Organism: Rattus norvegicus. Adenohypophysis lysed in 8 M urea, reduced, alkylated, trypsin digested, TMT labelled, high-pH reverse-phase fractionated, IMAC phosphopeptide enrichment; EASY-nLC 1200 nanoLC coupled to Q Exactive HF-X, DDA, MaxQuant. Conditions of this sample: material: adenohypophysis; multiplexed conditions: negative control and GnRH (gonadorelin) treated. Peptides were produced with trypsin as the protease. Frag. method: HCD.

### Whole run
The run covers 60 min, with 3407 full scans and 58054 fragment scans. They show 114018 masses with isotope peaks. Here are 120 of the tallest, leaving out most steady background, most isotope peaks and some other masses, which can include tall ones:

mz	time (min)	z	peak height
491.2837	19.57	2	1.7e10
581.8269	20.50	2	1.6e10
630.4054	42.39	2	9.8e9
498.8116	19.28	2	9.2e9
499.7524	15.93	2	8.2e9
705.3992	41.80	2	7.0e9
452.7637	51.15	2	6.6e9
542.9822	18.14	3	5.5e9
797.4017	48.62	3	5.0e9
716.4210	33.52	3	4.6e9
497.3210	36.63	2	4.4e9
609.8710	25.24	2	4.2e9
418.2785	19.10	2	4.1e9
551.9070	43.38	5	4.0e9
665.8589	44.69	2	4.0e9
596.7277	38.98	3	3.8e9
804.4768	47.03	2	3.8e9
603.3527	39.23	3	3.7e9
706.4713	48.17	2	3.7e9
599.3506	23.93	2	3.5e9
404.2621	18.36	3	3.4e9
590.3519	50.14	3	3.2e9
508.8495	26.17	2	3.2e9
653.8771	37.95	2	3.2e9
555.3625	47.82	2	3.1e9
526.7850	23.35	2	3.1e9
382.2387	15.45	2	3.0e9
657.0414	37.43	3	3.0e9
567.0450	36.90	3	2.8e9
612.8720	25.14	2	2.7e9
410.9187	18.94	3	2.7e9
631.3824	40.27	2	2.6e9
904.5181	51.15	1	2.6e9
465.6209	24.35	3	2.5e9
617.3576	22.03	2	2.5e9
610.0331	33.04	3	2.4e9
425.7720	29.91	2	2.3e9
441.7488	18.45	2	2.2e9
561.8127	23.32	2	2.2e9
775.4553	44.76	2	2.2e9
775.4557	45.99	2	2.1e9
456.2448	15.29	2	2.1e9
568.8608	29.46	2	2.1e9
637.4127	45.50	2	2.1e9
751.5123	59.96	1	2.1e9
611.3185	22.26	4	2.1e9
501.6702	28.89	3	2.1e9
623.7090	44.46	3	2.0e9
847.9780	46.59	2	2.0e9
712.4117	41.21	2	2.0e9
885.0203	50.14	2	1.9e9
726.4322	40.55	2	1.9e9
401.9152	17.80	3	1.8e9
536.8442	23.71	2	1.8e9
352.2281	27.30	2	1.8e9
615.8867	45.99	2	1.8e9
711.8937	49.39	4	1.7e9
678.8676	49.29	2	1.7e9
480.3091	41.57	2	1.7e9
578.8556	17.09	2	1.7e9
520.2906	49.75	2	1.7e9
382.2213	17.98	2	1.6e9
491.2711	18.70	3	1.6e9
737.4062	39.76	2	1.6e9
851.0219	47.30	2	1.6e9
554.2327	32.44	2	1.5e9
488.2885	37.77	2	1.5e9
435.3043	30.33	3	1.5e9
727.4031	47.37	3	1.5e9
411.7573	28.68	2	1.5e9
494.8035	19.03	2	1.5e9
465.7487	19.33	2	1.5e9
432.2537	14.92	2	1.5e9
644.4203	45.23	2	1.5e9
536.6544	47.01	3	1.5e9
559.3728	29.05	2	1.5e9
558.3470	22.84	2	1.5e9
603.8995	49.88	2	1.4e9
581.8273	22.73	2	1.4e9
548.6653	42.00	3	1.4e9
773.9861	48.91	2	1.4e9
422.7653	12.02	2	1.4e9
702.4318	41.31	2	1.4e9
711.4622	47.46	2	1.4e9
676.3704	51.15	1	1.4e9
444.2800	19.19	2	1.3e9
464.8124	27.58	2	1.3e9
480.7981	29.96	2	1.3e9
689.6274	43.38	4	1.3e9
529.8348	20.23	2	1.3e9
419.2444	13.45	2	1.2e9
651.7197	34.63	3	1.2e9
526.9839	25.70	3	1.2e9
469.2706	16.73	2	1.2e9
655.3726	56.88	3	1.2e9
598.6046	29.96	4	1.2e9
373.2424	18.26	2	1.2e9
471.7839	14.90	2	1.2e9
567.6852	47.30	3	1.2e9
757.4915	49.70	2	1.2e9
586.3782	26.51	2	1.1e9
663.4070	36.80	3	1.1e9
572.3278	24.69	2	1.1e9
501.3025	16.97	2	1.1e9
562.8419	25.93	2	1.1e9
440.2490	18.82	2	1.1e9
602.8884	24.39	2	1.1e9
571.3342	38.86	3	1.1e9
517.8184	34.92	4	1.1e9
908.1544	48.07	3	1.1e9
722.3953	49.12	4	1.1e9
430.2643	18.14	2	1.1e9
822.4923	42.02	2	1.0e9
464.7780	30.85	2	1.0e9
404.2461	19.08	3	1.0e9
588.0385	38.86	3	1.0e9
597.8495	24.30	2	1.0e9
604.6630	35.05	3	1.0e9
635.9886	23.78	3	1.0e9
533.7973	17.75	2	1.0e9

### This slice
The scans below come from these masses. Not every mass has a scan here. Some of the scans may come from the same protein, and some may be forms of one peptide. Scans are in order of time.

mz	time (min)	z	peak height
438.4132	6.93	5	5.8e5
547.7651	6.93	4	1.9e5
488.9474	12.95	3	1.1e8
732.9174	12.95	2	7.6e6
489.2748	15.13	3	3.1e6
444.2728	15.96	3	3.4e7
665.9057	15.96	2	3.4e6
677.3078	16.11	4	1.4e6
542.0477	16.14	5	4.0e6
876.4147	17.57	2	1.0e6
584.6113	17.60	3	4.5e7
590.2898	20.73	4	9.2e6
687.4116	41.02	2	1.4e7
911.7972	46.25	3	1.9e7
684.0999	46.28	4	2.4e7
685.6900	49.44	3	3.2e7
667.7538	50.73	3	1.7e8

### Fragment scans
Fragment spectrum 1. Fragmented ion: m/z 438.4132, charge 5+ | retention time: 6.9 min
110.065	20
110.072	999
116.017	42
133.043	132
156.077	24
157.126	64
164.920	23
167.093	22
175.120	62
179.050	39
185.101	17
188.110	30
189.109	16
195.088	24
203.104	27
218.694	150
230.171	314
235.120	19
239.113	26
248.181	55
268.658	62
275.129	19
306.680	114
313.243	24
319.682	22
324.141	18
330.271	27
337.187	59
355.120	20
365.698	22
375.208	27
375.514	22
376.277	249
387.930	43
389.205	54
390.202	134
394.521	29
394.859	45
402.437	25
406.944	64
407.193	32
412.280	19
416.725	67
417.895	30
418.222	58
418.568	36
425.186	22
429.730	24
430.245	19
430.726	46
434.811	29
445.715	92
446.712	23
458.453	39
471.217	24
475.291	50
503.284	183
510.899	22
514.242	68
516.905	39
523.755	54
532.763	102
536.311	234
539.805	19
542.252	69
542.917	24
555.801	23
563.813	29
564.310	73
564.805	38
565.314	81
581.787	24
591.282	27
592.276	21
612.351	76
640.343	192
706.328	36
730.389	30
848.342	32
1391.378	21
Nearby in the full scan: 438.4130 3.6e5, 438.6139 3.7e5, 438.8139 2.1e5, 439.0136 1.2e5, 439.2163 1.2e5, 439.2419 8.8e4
Call: (tmt)-C(cam)LHHTEGPHC(cam)GHC(cam)K(tmt), 99%
From: Laminin subunit beta-2 (Lamb2, P15800)
Annotation:
y1	376.277
y2	536.311
y2^2+	268.658
y3^2+	337.187
y4	730.389
y4^2+	365.698
y5^2+	445.715
y6^2+	514.242
y7^3+	375.514
y8^2+	591.282
y8^3+	394.521
y10^2+	706.328
y10^3+	471.217
y11^3+	516.905
b1	390.202
b2	503.284
b3	640.343
b4^2+	389.205
b7^2+	532.763
b5-H2O^2+	430.726
b7-H2O^2+	523.755
a2	475.291
a3	612.351
precursor-H2O^5+	434.811
GH-CO internal	167.093
GH internal	195.088
PH internal	235.120
HT internal	239.113
HC(cam)G internal	355.120
Imm-H	110.072
Imm-C(cam)	133.043
cleaved tag	230.171

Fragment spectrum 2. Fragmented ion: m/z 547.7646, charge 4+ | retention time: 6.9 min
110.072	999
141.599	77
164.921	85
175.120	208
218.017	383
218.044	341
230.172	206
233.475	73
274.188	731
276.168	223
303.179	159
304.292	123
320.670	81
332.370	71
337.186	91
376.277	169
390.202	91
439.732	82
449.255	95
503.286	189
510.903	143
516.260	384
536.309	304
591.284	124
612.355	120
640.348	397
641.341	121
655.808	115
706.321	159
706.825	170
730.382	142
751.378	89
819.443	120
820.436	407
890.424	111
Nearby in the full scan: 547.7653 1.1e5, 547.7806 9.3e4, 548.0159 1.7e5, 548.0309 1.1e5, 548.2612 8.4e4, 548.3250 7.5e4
Same neutral mass as scan 1, at another charge and at about the same time. Recurring here: that scan's b2, b3, y1, y2, y3^2+, y4, y8^2+ and y10^2+.
Call: (tmt)-C(cam)LHHTEGPHC(cam)GHC(cam)K(tmt), 99%
From: Laminin subunit beta-2 (Lamb2, P15800)
Annotation:
y1	376.277
y2	536.309
y3^2+	337.186
y4	730.382
y5	890.424
y8^2+	591.284
y9^2+	655.808
y10^2+	706.321
b1	390.202
b2	503.286
b3	640.348
b3^2+	320.670
b5^2+	439.732
a3	612.355
Imm-H	110.072
cleaved tag	230.172
y10^2+ iso1	706.825

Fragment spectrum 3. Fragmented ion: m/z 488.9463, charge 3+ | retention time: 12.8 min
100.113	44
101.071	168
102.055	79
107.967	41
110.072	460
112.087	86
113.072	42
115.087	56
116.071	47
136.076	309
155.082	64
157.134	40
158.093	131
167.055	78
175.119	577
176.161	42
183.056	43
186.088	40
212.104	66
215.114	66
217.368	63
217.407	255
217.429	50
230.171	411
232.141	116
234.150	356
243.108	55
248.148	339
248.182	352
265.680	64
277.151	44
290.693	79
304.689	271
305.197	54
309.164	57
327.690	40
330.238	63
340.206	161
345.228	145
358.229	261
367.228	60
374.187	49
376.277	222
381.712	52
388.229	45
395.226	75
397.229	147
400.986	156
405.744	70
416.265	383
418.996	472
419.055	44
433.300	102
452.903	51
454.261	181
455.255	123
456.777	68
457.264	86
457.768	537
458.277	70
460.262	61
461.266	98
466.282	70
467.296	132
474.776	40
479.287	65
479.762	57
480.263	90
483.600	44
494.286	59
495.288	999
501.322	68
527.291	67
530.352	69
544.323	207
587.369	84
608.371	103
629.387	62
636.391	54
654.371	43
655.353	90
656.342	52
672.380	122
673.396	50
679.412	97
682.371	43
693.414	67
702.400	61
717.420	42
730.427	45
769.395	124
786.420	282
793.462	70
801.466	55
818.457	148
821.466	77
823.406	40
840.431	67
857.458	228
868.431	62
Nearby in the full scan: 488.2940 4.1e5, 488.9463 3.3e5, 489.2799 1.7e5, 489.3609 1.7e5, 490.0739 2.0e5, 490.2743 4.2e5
Call: (tmt)-QHLANQQALGR, 99%
From: Laminin subunit beta-2 (Lamb2, P15800)
Annotation:
y1	175.119
y2	232.141
y3	345.228
y4	416.265
y5	544.323
y6	672.380
y7	786.420
y8	857.458
b1	358.229
b2	495.288
b2^2+	248.148
b3	608.371
b3^2+	304.689
b4	679.412
b4^2+	340.206
b5	793.462
b5^2+	397.229
b6^2+	461.266
y1-NH3	158.093
y2-NH3	215.114
y5-NH3	527.291
y6-NH3	655.353
y7-NH3	769.395
y8-NH3	840.431
b5-H2O^2+	388.229
a1	330.238
a2	467.296
AN internal	186.088
NQ internal	243.108
Imm-Q	101.071
Imm-H	110.072
Imm-R-NH3	112.087
cleaved tag	230.171

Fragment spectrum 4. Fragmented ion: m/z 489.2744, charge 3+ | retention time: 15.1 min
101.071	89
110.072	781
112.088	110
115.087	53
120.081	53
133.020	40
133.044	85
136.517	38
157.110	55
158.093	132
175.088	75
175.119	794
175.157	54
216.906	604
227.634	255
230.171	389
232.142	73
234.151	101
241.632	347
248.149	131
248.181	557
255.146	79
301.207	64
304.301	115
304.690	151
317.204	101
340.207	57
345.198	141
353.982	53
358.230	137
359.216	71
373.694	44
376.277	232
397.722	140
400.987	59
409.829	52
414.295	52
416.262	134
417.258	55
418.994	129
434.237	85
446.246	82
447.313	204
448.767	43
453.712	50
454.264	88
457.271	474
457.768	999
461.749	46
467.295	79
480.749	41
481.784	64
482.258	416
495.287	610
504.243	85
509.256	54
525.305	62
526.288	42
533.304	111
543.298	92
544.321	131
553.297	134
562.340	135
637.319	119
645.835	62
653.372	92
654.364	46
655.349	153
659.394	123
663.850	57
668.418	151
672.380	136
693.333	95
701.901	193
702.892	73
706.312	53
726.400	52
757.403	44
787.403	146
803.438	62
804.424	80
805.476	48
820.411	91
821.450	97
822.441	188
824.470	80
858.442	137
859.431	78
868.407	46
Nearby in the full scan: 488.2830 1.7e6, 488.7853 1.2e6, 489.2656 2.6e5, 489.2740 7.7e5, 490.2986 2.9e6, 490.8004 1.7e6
Relative to scan 3, this peptide measures about 0.98 Da heavier. The peaks in common include scan 3's b2^2+, b3^2+, b4^2+, y1, y2, y4, y5 and y6. Shifted by that mass, divided by the ion's charge: scan 3's b5^2+ to 397.722, b6^2+ to 461.749, y7 to 787.403, y8 to 858.442.
Call: (tmt)-QHLAN(deam)QQALGR, 99%
From: Laminin subunit beta-2 (Lamb2, P15800)
Annotation:
y1	175.119
y2	232.142
y4	416.262
y5	544.321
y6	672.380
y7	787.403
y8	858.442
b1	358.230
b2	495.287
b2^2+	248.149
b3^2+	304.690
b4^2+	340.207
b5^2+	397.722
b6^2+	461.749
y1-H2O	157.110
y1-NH3	158.093
y6-NH3	655.349
a2	467.295
Imm-Q	101.071
Imm-H	110.072
Imm-R-NH3	112.088
cleaved tag	230.171

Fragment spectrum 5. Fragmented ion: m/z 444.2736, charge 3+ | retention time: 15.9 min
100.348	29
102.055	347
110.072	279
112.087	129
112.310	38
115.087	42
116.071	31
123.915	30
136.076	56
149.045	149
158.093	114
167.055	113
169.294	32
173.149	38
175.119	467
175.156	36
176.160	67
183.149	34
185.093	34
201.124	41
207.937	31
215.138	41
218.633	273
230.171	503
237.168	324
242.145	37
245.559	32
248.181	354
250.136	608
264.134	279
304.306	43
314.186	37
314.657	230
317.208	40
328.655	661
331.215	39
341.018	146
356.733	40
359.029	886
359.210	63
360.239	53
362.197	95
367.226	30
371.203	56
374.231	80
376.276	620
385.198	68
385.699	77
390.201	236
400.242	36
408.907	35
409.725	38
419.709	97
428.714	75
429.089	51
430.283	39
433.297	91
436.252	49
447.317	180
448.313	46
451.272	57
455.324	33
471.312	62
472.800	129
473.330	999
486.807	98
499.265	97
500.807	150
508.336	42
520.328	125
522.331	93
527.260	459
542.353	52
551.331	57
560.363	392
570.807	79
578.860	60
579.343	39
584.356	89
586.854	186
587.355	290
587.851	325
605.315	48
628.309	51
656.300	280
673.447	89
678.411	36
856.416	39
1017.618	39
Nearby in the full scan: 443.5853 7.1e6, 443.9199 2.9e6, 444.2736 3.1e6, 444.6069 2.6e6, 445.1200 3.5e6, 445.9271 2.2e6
Call: (tmt)-C(cam)K(tmt)PGVVGR, 90%
From: Laminin subunit beta-2 (Lamb2, P15800)
Annotation:
y1	175.119
y3	331.215
y4	430.283
y6	584.356
y7^2+	471.312
b1	390.201
b2^2+	374.231
b4^2+	451.272
b5^2+	500.807
b7^2+	578.860
y1-NH3	158.093
y3-NH3	314.186
Imm-R-NH3	112.087
cleaved tag	230.171

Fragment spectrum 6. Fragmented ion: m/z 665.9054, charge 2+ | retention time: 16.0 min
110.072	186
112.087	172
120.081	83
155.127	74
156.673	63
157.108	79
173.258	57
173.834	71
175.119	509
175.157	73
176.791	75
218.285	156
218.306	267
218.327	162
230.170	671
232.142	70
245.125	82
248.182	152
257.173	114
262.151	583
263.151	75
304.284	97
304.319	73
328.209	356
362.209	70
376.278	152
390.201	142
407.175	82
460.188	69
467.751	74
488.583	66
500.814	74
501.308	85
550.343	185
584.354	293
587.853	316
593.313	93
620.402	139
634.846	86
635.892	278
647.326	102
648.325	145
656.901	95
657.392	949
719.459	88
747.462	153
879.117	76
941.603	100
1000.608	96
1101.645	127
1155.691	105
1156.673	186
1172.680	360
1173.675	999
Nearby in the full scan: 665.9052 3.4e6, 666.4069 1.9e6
The same neutral mass as scan 5, at another charge and at about the same time. Recurring here: that scan's b1, b5^2+, y1 and y6.
Call: (tmt)-C(cam)K(tmt)PGVVGR, 95%
From: Laminin subunit beta-2 (Lamb2, P15800)
Annotation:
y1	175.119
y2	232.142
y6	584.354
y7	941.603
b1	390.201
b2	747.462
b5	1000.608
b5^2+	500.814
b6^2+	550.343
y1-H2O	157.108
a1	362.209
a2	719.459
precursor-H2O^2+	656.901
precursor-NH3^2+	657.392
Imm-R-NH3	112.087
cleaved tag	230.170

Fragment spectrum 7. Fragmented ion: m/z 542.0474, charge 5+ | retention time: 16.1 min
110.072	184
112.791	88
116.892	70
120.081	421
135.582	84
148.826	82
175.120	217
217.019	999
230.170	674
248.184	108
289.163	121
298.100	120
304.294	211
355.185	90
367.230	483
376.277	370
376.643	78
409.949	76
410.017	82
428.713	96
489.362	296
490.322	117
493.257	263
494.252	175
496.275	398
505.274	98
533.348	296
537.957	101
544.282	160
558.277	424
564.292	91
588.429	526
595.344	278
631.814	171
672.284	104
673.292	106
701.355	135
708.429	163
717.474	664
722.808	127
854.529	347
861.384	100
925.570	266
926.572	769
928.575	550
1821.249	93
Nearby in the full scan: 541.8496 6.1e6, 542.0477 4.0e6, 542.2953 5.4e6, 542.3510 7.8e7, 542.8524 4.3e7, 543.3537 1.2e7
Call: (tmt)-ARGPTC(cam)NEFTGQC(cam)HC(cam)HAGFGGR, 90%
From: Laminin subunit beta-2 (Lamb2, P15800)
Annotation:
y1	175.120
y3	289.163
y5	493.257
y6	564.292
y7	701.355
y8	861.384
y12^2+	672.284
y13^2+	722.808
b8^2+	558.277
b9^2+	631.814
Imm-H	110.072
Imm-F	120.081
cleaved tag	230.170

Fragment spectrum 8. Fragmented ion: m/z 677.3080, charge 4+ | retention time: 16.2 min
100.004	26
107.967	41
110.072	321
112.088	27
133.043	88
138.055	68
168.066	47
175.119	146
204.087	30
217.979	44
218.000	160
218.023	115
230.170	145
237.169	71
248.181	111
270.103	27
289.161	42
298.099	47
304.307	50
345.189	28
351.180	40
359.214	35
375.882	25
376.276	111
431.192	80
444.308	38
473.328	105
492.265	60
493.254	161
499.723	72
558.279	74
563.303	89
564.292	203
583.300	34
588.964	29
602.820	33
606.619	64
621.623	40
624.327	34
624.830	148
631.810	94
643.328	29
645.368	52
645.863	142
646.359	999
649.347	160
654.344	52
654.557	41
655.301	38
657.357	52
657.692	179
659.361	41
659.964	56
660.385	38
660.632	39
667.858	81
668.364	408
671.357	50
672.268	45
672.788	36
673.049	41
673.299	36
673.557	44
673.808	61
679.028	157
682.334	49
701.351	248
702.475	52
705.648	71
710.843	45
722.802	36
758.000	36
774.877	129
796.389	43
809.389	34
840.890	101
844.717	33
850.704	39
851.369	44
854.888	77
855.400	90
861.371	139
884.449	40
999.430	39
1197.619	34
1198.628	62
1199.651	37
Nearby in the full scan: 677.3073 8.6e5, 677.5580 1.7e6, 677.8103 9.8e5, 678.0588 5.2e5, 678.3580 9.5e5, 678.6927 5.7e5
The same neutral mass as scan 7, at another charge and at about the same time. Recurring here: that scan's y1, y3, y5, y6, y7, y8, y12^2+ and y13^2+.
Call: (tmt)-ARGPTC(cam)NEFTGQC(cam)HC(cam)HAGFGGR, 99%
From: Laminin subunit beta-2 (Lamb2, P15800)
Annotation:
y1	175.119
y3	289.161
y5	493.254
y6	564.292
y7	701.351
y7^2+	351.180
y8	861.371
y8^2+	431.192
y9^2+	499.723
y12^2+	672.268
y13^2+	722.802
b8^2+	558.279
b9^2+	631.810
b10^2+	682.334
b11^2+	710.843
b12^2+	774.877
b13^2+	854.888
b21^3+	844.717
precursor-NH3^4+	673.049
Imm-H	110.072
Imm-R-NH3	112.088
Imm-C(cam)	133.043
cleaved tag	230.170
precursor-NH3^4+ iso1	673.299

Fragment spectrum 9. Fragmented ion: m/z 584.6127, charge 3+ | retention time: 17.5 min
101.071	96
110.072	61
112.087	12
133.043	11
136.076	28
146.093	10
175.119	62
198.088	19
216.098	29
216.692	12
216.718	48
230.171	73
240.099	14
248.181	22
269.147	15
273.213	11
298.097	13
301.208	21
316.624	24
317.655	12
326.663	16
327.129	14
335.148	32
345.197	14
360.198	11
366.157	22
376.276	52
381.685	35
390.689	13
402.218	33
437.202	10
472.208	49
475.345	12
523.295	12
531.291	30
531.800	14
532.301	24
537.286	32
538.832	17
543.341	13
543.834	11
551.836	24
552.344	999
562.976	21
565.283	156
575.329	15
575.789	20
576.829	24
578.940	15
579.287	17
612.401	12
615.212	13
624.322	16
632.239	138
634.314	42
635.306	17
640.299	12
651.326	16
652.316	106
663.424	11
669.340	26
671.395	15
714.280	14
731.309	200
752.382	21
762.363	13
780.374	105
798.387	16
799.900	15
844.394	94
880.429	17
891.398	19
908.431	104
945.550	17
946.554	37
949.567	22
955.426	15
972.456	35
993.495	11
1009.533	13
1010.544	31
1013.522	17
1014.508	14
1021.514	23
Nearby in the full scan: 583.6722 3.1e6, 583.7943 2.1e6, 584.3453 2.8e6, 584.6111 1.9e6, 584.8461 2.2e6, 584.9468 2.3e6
Call: (tmt)-DGYSQQIVC(cam)HC(cam)R, 99%
From: Laminin subunit beta-2 (Lamb2, P15800)
Annotation:
y1	175.119
y2	335.148
y3	472.208
y4	632.239
y4^2+	316.624
y5	731.309
y5^2+	366.157
y6	844.394
y7	972.456
b1	345.197
b2	402.218
b3	565.283
b4	652.316
b5	780.374
b6	908.431
b7	1021.514
y4-NH3	615.212
y5-NH3	714.280
y7-NH3	955.426
b5-H2O	762.363
b6-NH3	891.398
a3	537.286
a4	624.322
a5	752.382
precursor-NH3^3+	578.940
Imm-Q	101.071
Imm-H	110.072
Imm-R-NH3	112.087
Imm-C(cam)	133.043
Imm-Y	136.076
cleaved tag	230.171

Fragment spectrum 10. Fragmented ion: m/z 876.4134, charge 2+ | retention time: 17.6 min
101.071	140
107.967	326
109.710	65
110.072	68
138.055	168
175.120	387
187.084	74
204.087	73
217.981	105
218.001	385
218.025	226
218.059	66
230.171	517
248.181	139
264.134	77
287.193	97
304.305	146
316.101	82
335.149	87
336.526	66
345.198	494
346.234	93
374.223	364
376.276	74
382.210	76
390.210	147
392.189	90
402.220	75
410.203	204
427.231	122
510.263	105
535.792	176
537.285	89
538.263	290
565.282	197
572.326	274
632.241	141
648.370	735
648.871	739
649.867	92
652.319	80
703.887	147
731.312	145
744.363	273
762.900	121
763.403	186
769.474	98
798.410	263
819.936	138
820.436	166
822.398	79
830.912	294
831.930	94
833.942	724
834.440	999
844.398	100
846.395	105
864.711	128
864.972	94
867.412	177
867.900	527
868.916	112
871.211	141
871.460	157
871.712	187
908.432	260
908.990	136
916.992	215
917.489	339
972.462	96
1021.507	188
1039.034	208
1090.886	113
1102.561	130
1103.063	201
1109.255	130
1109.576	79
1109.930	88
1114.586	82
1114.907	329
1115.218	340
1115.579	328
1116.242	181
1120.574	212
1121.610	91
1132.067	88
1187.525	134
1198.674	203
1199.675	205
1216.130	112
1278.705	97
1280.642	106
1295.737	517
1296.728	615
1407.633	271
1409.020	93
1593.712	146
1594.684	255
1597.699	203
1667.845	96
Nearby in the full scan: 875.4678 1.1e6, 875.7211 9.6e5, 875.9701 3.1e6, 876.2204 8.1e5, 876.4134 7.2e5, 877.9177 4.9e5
The same neutral mass as scan 9, at another charge and at about the same time. Recurring here: scan 9's b6, b7, y1, y2, y4, y5, y6 and y7.
Call: (tmt)-DGYSQQIVC(cam)HC(cam)R, 99%
From: Laminin subunit beta-2 (Lamb2, P15800)
Annotation:
y1	175.120
y2	335.149
y4	632.241
y5	731.312
y6	844.398
y7	972.462
y9	1187.525
y11	1407.633
b1	345.198
b2	402.220
b3	565.282
b4	652.319
b6	908.432
b7	1021.507
b8	1120.574
b8-H2O	1102.561
a2	374.223
a3	537.285
precursor-H2O^2+	867.412
precursor-NH3^2+	867.900
Imm-Q	101.071
Imm-H	110.072
cleaved tag	230.171
Likely also present: (tmt)-GSPTPSGTRPTAGQAAPPSQQPPK(tmt)PQEQSR/4 at m/z 875.47, with y3 390.210, b4 572.326, y6 744.363, y8 1198.674, y9 1295.737

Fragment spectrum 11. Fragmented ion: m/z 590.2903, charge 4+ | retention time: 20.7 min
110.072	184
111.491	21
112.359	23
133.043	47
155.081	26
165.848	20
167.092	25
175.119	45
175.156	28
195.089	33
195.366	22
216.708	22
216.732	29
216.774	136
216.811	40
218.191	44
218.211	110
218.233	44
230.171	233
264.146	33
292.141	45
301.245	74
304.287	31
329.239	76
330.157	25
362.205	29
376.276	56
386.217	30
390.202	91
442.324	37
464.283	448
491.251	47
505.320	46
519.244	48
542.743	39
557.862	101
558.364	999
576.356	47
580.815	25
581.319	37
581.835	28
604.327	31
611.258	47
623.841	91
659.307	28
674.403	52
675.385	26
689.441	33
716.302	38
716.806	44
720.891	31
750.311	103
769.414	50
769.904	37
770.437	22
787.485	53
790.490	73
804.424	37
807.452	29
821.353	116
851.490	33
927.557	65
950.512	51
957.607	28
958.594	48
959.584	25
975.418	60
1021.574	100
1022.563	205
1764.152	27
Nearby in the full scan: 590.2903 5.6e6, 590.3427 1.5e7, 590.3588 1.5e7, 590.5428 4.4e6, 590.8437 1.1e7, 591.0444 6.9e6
Call: (tmt)-C(cam)EAC(cam)APGHFGDPSK(tmt)PGGR, 90%
From: Laminin subunit beta-2 (Lamb2, P15800)
Annotation:
y1	175.119
y4	386.217
y7	927.557
y7^2+	464.283
y10^2+	623.841
y13^2+	769.414
b1	390.202
b2	519.244
b4	750.311
b5	821.353
b7	975.418
b11^2+	716.302
a1	362.205
a2	491.251
PGH internal	292.141
PGHFGD internal	611.258
Imm-H	110.072
Imm-C(cam)	133.043
cleaved tag	230.171
b11^2+ iso1	716.806

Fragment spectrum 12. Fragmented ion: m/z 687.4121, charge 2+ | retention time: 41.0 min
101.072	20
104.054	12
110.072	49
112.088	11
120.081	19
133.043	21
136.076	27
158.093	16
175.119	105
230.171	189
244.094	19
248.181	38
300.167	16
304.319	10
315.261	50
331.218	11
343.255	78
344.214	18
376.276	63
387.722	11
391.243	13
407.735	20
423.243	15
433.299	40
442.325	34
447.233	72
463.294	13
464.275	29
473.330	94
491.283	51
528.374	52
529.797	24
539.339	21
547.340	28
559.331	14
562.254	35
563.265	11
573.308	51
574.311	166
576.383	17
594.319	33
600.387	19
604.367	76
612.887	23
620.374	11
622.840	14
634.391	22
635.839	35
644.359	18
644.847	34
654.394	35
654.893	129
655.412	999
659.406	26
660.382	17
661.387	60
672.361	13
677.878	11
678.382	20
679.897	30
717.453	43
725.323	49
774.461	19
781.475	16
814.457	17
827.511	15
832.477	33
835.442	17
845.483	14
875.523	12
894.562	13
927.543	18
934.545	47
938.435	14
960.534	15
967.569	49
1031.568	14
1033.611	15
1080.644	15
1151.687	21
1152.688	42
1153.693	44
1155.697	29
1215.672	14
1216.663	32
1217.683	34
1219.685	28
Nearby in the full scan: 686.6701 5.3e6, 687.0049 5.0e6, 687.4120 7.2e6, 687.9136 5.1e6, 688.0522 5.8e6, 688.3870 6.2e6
Call: (tmt)-LGM(ox)VQAIVAAR, 90%
From: Laminin subunit beta-2 (Lamb2, P15800)
Annotation:
y1	175.119
y6	600.387
y8	827.511
y10	1031.568
b1	343.255
b6	845.483
y1-NH3	158.093
y3-NH3	300.167
y10-CH4SO	967.569
b6-CH4SO	781.475
b7-CH4SO	894.562
a1	315.261
precursor-CH4SO^2+	655.412
Imm-Q	101.072
Imm-M	104.054
Imm-R-NH3	112.088
cleaved tag	230.171

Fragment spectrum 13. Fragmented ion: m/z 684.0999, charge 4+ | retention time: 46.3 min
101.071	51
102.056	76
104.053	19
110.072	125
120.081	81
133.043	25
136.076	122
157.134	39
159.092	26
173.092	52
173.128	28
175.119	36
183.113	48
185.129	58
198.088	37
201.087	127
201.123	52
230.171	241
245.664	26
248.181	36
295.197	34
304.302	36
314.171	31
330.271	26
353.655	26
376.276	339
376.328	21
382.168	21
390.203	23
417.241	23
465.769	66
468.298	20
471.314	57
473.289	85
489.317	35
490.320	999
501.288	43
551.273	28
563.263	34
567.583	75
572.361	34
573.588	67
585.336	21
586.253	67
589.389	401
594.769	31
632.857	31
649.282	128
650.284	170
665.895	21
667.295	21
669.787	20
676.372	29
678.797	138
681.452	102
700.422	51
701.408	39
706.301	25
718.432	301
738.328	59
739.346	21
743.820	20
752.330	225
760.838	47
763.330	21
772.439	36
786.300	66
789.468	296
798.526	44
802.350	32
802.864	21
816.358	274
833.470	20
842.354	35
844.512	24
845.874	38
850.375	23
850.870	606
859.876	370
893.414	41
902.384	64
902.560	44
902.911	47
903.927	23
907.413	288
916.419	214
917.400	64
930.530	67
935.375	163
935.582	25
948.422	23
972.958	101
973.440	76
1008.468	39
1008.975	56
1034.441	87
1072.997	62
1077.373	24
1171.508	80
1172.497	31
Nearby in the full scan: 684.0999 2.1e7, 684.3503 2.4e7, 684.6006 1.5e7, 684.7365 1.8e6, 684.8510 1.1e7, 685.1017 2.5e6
Call: (tmt)-C(cam)SGN(deam)GGGDVHQGFQSLLAEVNK(tmt), 95%
From: Serpin B6 (Serpinb6a, A0ABK0LM84)
Annotation:
y1	376.276
y2	490.320
y2^2+	245.664
y3	589.389
y3^2+	295.197
y4	718.432
y5	789.468
y6	902.560
b1	390.203
b4	649.282
b5	706.301
b6	763.330
b8	935.375
b9	1034.441
b10	1171.508
b10^2+	586.253
b11^2+	650.284
b12^2+	678.797
b13^2+	752.330
b14^2+	816.358
b15^2+	859.876
b16^2+	916.419
b17^2+	972.958
b18^2+	1008.468
b19^2+	1072.997
y2-NH3	473.289
y3-NH3	572.361
y4-H2O	700.422
y4-NH3	701.408
y5-NH3	772.439
b12-H2O^2+	669.787
b13-NH3^2+	743.820
b15-H2O^2+	850.870
b16-H2O^2+	907.413
LA-CO internal	157.134
AE-CO internal	173.092
SL-CO internal	173.128
SL-H2O internal	183.113
LA internal	185.129
AE internal	201.087
SL internal	201.123
LAE internal	314.171
Imm-Q	101.071
Imm-E	102.056
Imm-H	110.072
Imm-F	120.081
Imm-C(cam)	133.043
cleaved tag	230.171
b18^2+ iso1	1008.975

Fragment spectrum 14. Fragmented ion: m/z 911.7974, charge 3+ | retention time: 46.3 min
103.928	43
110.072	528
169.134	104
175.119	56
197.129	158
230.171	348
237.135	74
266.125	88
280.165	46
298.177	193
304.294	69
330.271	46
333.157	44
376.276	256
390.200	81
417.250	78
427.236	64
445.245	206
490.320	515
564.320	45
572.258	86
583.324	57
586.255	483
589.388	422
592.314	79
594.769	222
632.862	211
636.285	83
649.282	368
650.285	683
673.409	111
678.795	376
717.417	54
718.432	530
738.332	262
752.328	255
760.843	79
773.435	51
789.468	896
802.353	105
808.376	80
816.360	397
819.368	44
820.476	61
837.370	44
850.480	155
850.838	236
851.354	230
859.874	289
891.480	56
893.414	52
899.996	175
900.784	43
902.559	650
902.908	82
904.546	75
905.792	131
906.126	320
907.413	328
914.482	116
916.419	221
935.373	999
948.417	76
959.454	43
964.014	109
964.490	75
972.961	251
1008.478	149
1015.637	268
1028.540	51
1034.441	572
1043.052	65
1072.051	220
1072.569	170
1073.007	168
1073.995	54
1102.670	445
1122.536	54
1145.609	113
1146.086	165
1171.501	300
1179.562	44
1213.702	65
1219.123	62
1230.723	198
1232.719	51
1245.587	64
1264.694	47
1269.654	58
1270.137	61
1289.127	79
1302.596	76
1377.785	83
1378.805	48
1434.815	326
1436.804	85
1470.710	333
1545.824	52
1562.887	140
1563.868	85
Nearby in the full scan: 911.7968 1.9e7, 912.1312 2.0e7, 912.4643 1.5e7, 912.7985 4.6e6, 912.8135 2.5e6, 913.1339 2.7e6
The same neutral mass as scan 13, at another charge and at about the same time. Recurring here: scan 13's b18^2+, b19^2+, y1, y2, y3, y4, y5 and y6.
Call: (tmt)-C(cam)SGN(deam)GGGDVHQGFQSLLAEVNK(tmt), 98%
From: Serpin B6 (Serpinb6a, A0ABK0LM84)
Annotation:
y1	376.276
y2	490.320
y3	589.388
y4	718.432
y5	789.468
y6	902.559
y7	1015.637
y8	1102.670
y9	1230.723
y10	1377.785
y11	1434.815
y12	1562.887
y13^2+	850.480
y14^2+	899.996
y18^2+	1043.052
b1	390.200
b4	649.282
b8	935.373
b9	1034.441
b10	1171.501
b10^2+	586.255
b11^2+	650.285
b12^2+	678.795
b13^2+	752.328
b14^2+	816.360
b15^2+	859.874
b16^2+	916.419
b17^2+	972.961
b18^2+	1008.478
b19^2+	1073.007
b20^2+	1122.536
b21^2+	1179.562
y9-NH3	1213.702
y12-NH3^2+	773.435
b15-NH3^2+	851.354
b16-H2O^2+	907.413
precursor-H2O^3+	905.792
precursor-NH3^3+	906.126
VH internal	237.135
HQ internal	266.125
QGF internal	333.157
Imm-H	110.072
cleaved tag	230.171

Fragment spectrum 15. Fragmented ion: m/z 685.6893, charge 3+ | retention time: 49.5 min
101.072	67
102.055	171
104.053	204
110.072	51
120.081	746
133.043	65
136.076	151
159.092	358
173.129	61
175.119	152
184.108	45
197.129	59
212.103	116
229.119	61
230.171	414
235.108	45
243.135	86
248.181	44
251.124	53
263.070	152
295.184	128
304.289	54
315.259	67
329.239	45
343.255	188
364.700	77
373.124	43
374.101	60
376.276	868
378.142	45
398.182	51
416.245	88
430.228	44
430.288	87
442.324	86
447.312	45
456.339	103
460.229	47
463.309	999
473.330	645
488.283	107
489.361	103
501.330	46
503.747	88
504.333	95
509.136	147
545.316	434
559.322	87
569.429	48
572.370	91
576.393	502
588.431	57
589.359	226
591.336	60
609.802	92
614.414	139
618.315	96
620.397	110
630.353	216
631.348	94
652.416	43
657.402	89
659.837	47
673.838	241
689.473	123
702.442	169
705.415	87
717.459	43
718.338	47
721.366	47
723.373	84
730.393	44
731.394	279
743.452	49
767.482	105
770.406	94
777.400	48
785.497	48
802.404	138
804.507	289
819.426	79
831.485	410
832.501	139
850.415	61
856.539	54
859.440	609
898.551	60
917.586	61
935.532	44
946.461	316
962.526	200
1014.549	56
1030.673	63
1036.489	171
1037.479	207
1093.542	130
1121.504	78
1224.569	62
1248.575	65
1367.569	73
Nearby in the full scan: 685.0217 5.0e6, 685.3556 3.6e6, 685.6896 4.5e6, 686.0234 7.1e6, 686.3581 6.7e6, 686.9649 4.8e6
Call: (tmt)-VLM(ox)LEMFSGGDAAALER, 99%
From: Laminin subunit beta-2 (Lamb2, P15800)
Annotation:
y1	175.119
y4	488.283
y5	559.322
y6	630.353
y8	802.404
y10	946.461
y11	1093.542
y12	1224.569
b1	329.239
b2	442.324
b3	589.359
b4	702.442
b5	831.485
b6	962.526
b5-CH4SO	767.482
Imm-E	102.055
Imm-M	104.053
Imm-F	120.081
cleaved tag	230.171

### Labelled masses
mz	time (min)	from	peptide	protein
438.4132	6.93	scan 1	(tmt)-C(cam)LHHTEGPHC(cam)GHC(cam)K(tmt)	Lamb2
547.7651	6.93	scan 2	(tmt)-C(cam)LHHTEGPHC(cam)GHC(cam)K(tmt)	Lamb2
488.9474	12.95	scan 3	(tmt)-QHLANQQALGR	Lamb2
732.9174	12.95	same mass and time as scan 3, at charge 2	(tmt)-QHLANQQALGR	Lamb2
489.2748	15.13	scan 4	(tmt)-QHLAN(deam)QQALGR	Lamb2
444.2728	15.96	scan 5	(tmt)-C(cam)K(tmt)PGVVGR	Lamb2
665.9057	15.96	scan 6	(tmt)-C(cam)K(tmt)PGVVGR	Lamb2
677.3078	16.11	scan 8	(tmt)-ARGPTC(cam)NEFTGQC(cam)HC(cam)HAGFGGR	Lamb2
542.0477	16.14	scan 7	(tmt)-ARGPTC(cam)NEFTGQC(cam)HC(cam)HAGFGGR	Lamb2
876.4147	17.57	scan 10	(tmt)-DGYSQQIVC(cam)HC(cam)R	Lamb2
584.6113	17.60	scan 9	(tmt)-DGYSQQIVC(cam)HC(cam)R	Lamb2
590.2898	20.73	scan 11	(tmt)-C(cam)EAC(cam)APGHFGDPSK(tmt)PGGR	Lamb2
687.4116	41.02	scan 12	(tmt)-LGM(ox)VQAIVAAR	Lamb2
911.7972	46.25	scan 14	(tmt)-C(cam)SGN(deam)GGGDVHQGFQSLLAEVNK(tmt)	Serpinb6a
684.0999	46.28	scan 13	(tmt)-C(cam)SGN(deam)GGGDVHQGFQSLLAEVNK(tmt)	Serpinb6a
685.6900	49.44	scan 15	(tmt)-VLM(ox)LEMFSGGDAAALER	Lamb2
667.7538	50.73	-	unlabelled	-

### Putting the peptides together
- Scans 1, 2, 3, 4, 5, 6, 7, 8, 9, 10, 11, 12 and 15: 8 peptides of Laminin subunit beta-2 (Lamb2, P15800). These scans cover residues 727-743, 807-814, 949-960, 968-985, 1013-1026, 1105-1126, 1241-1251 and 1385-1395 of its 1801 residues.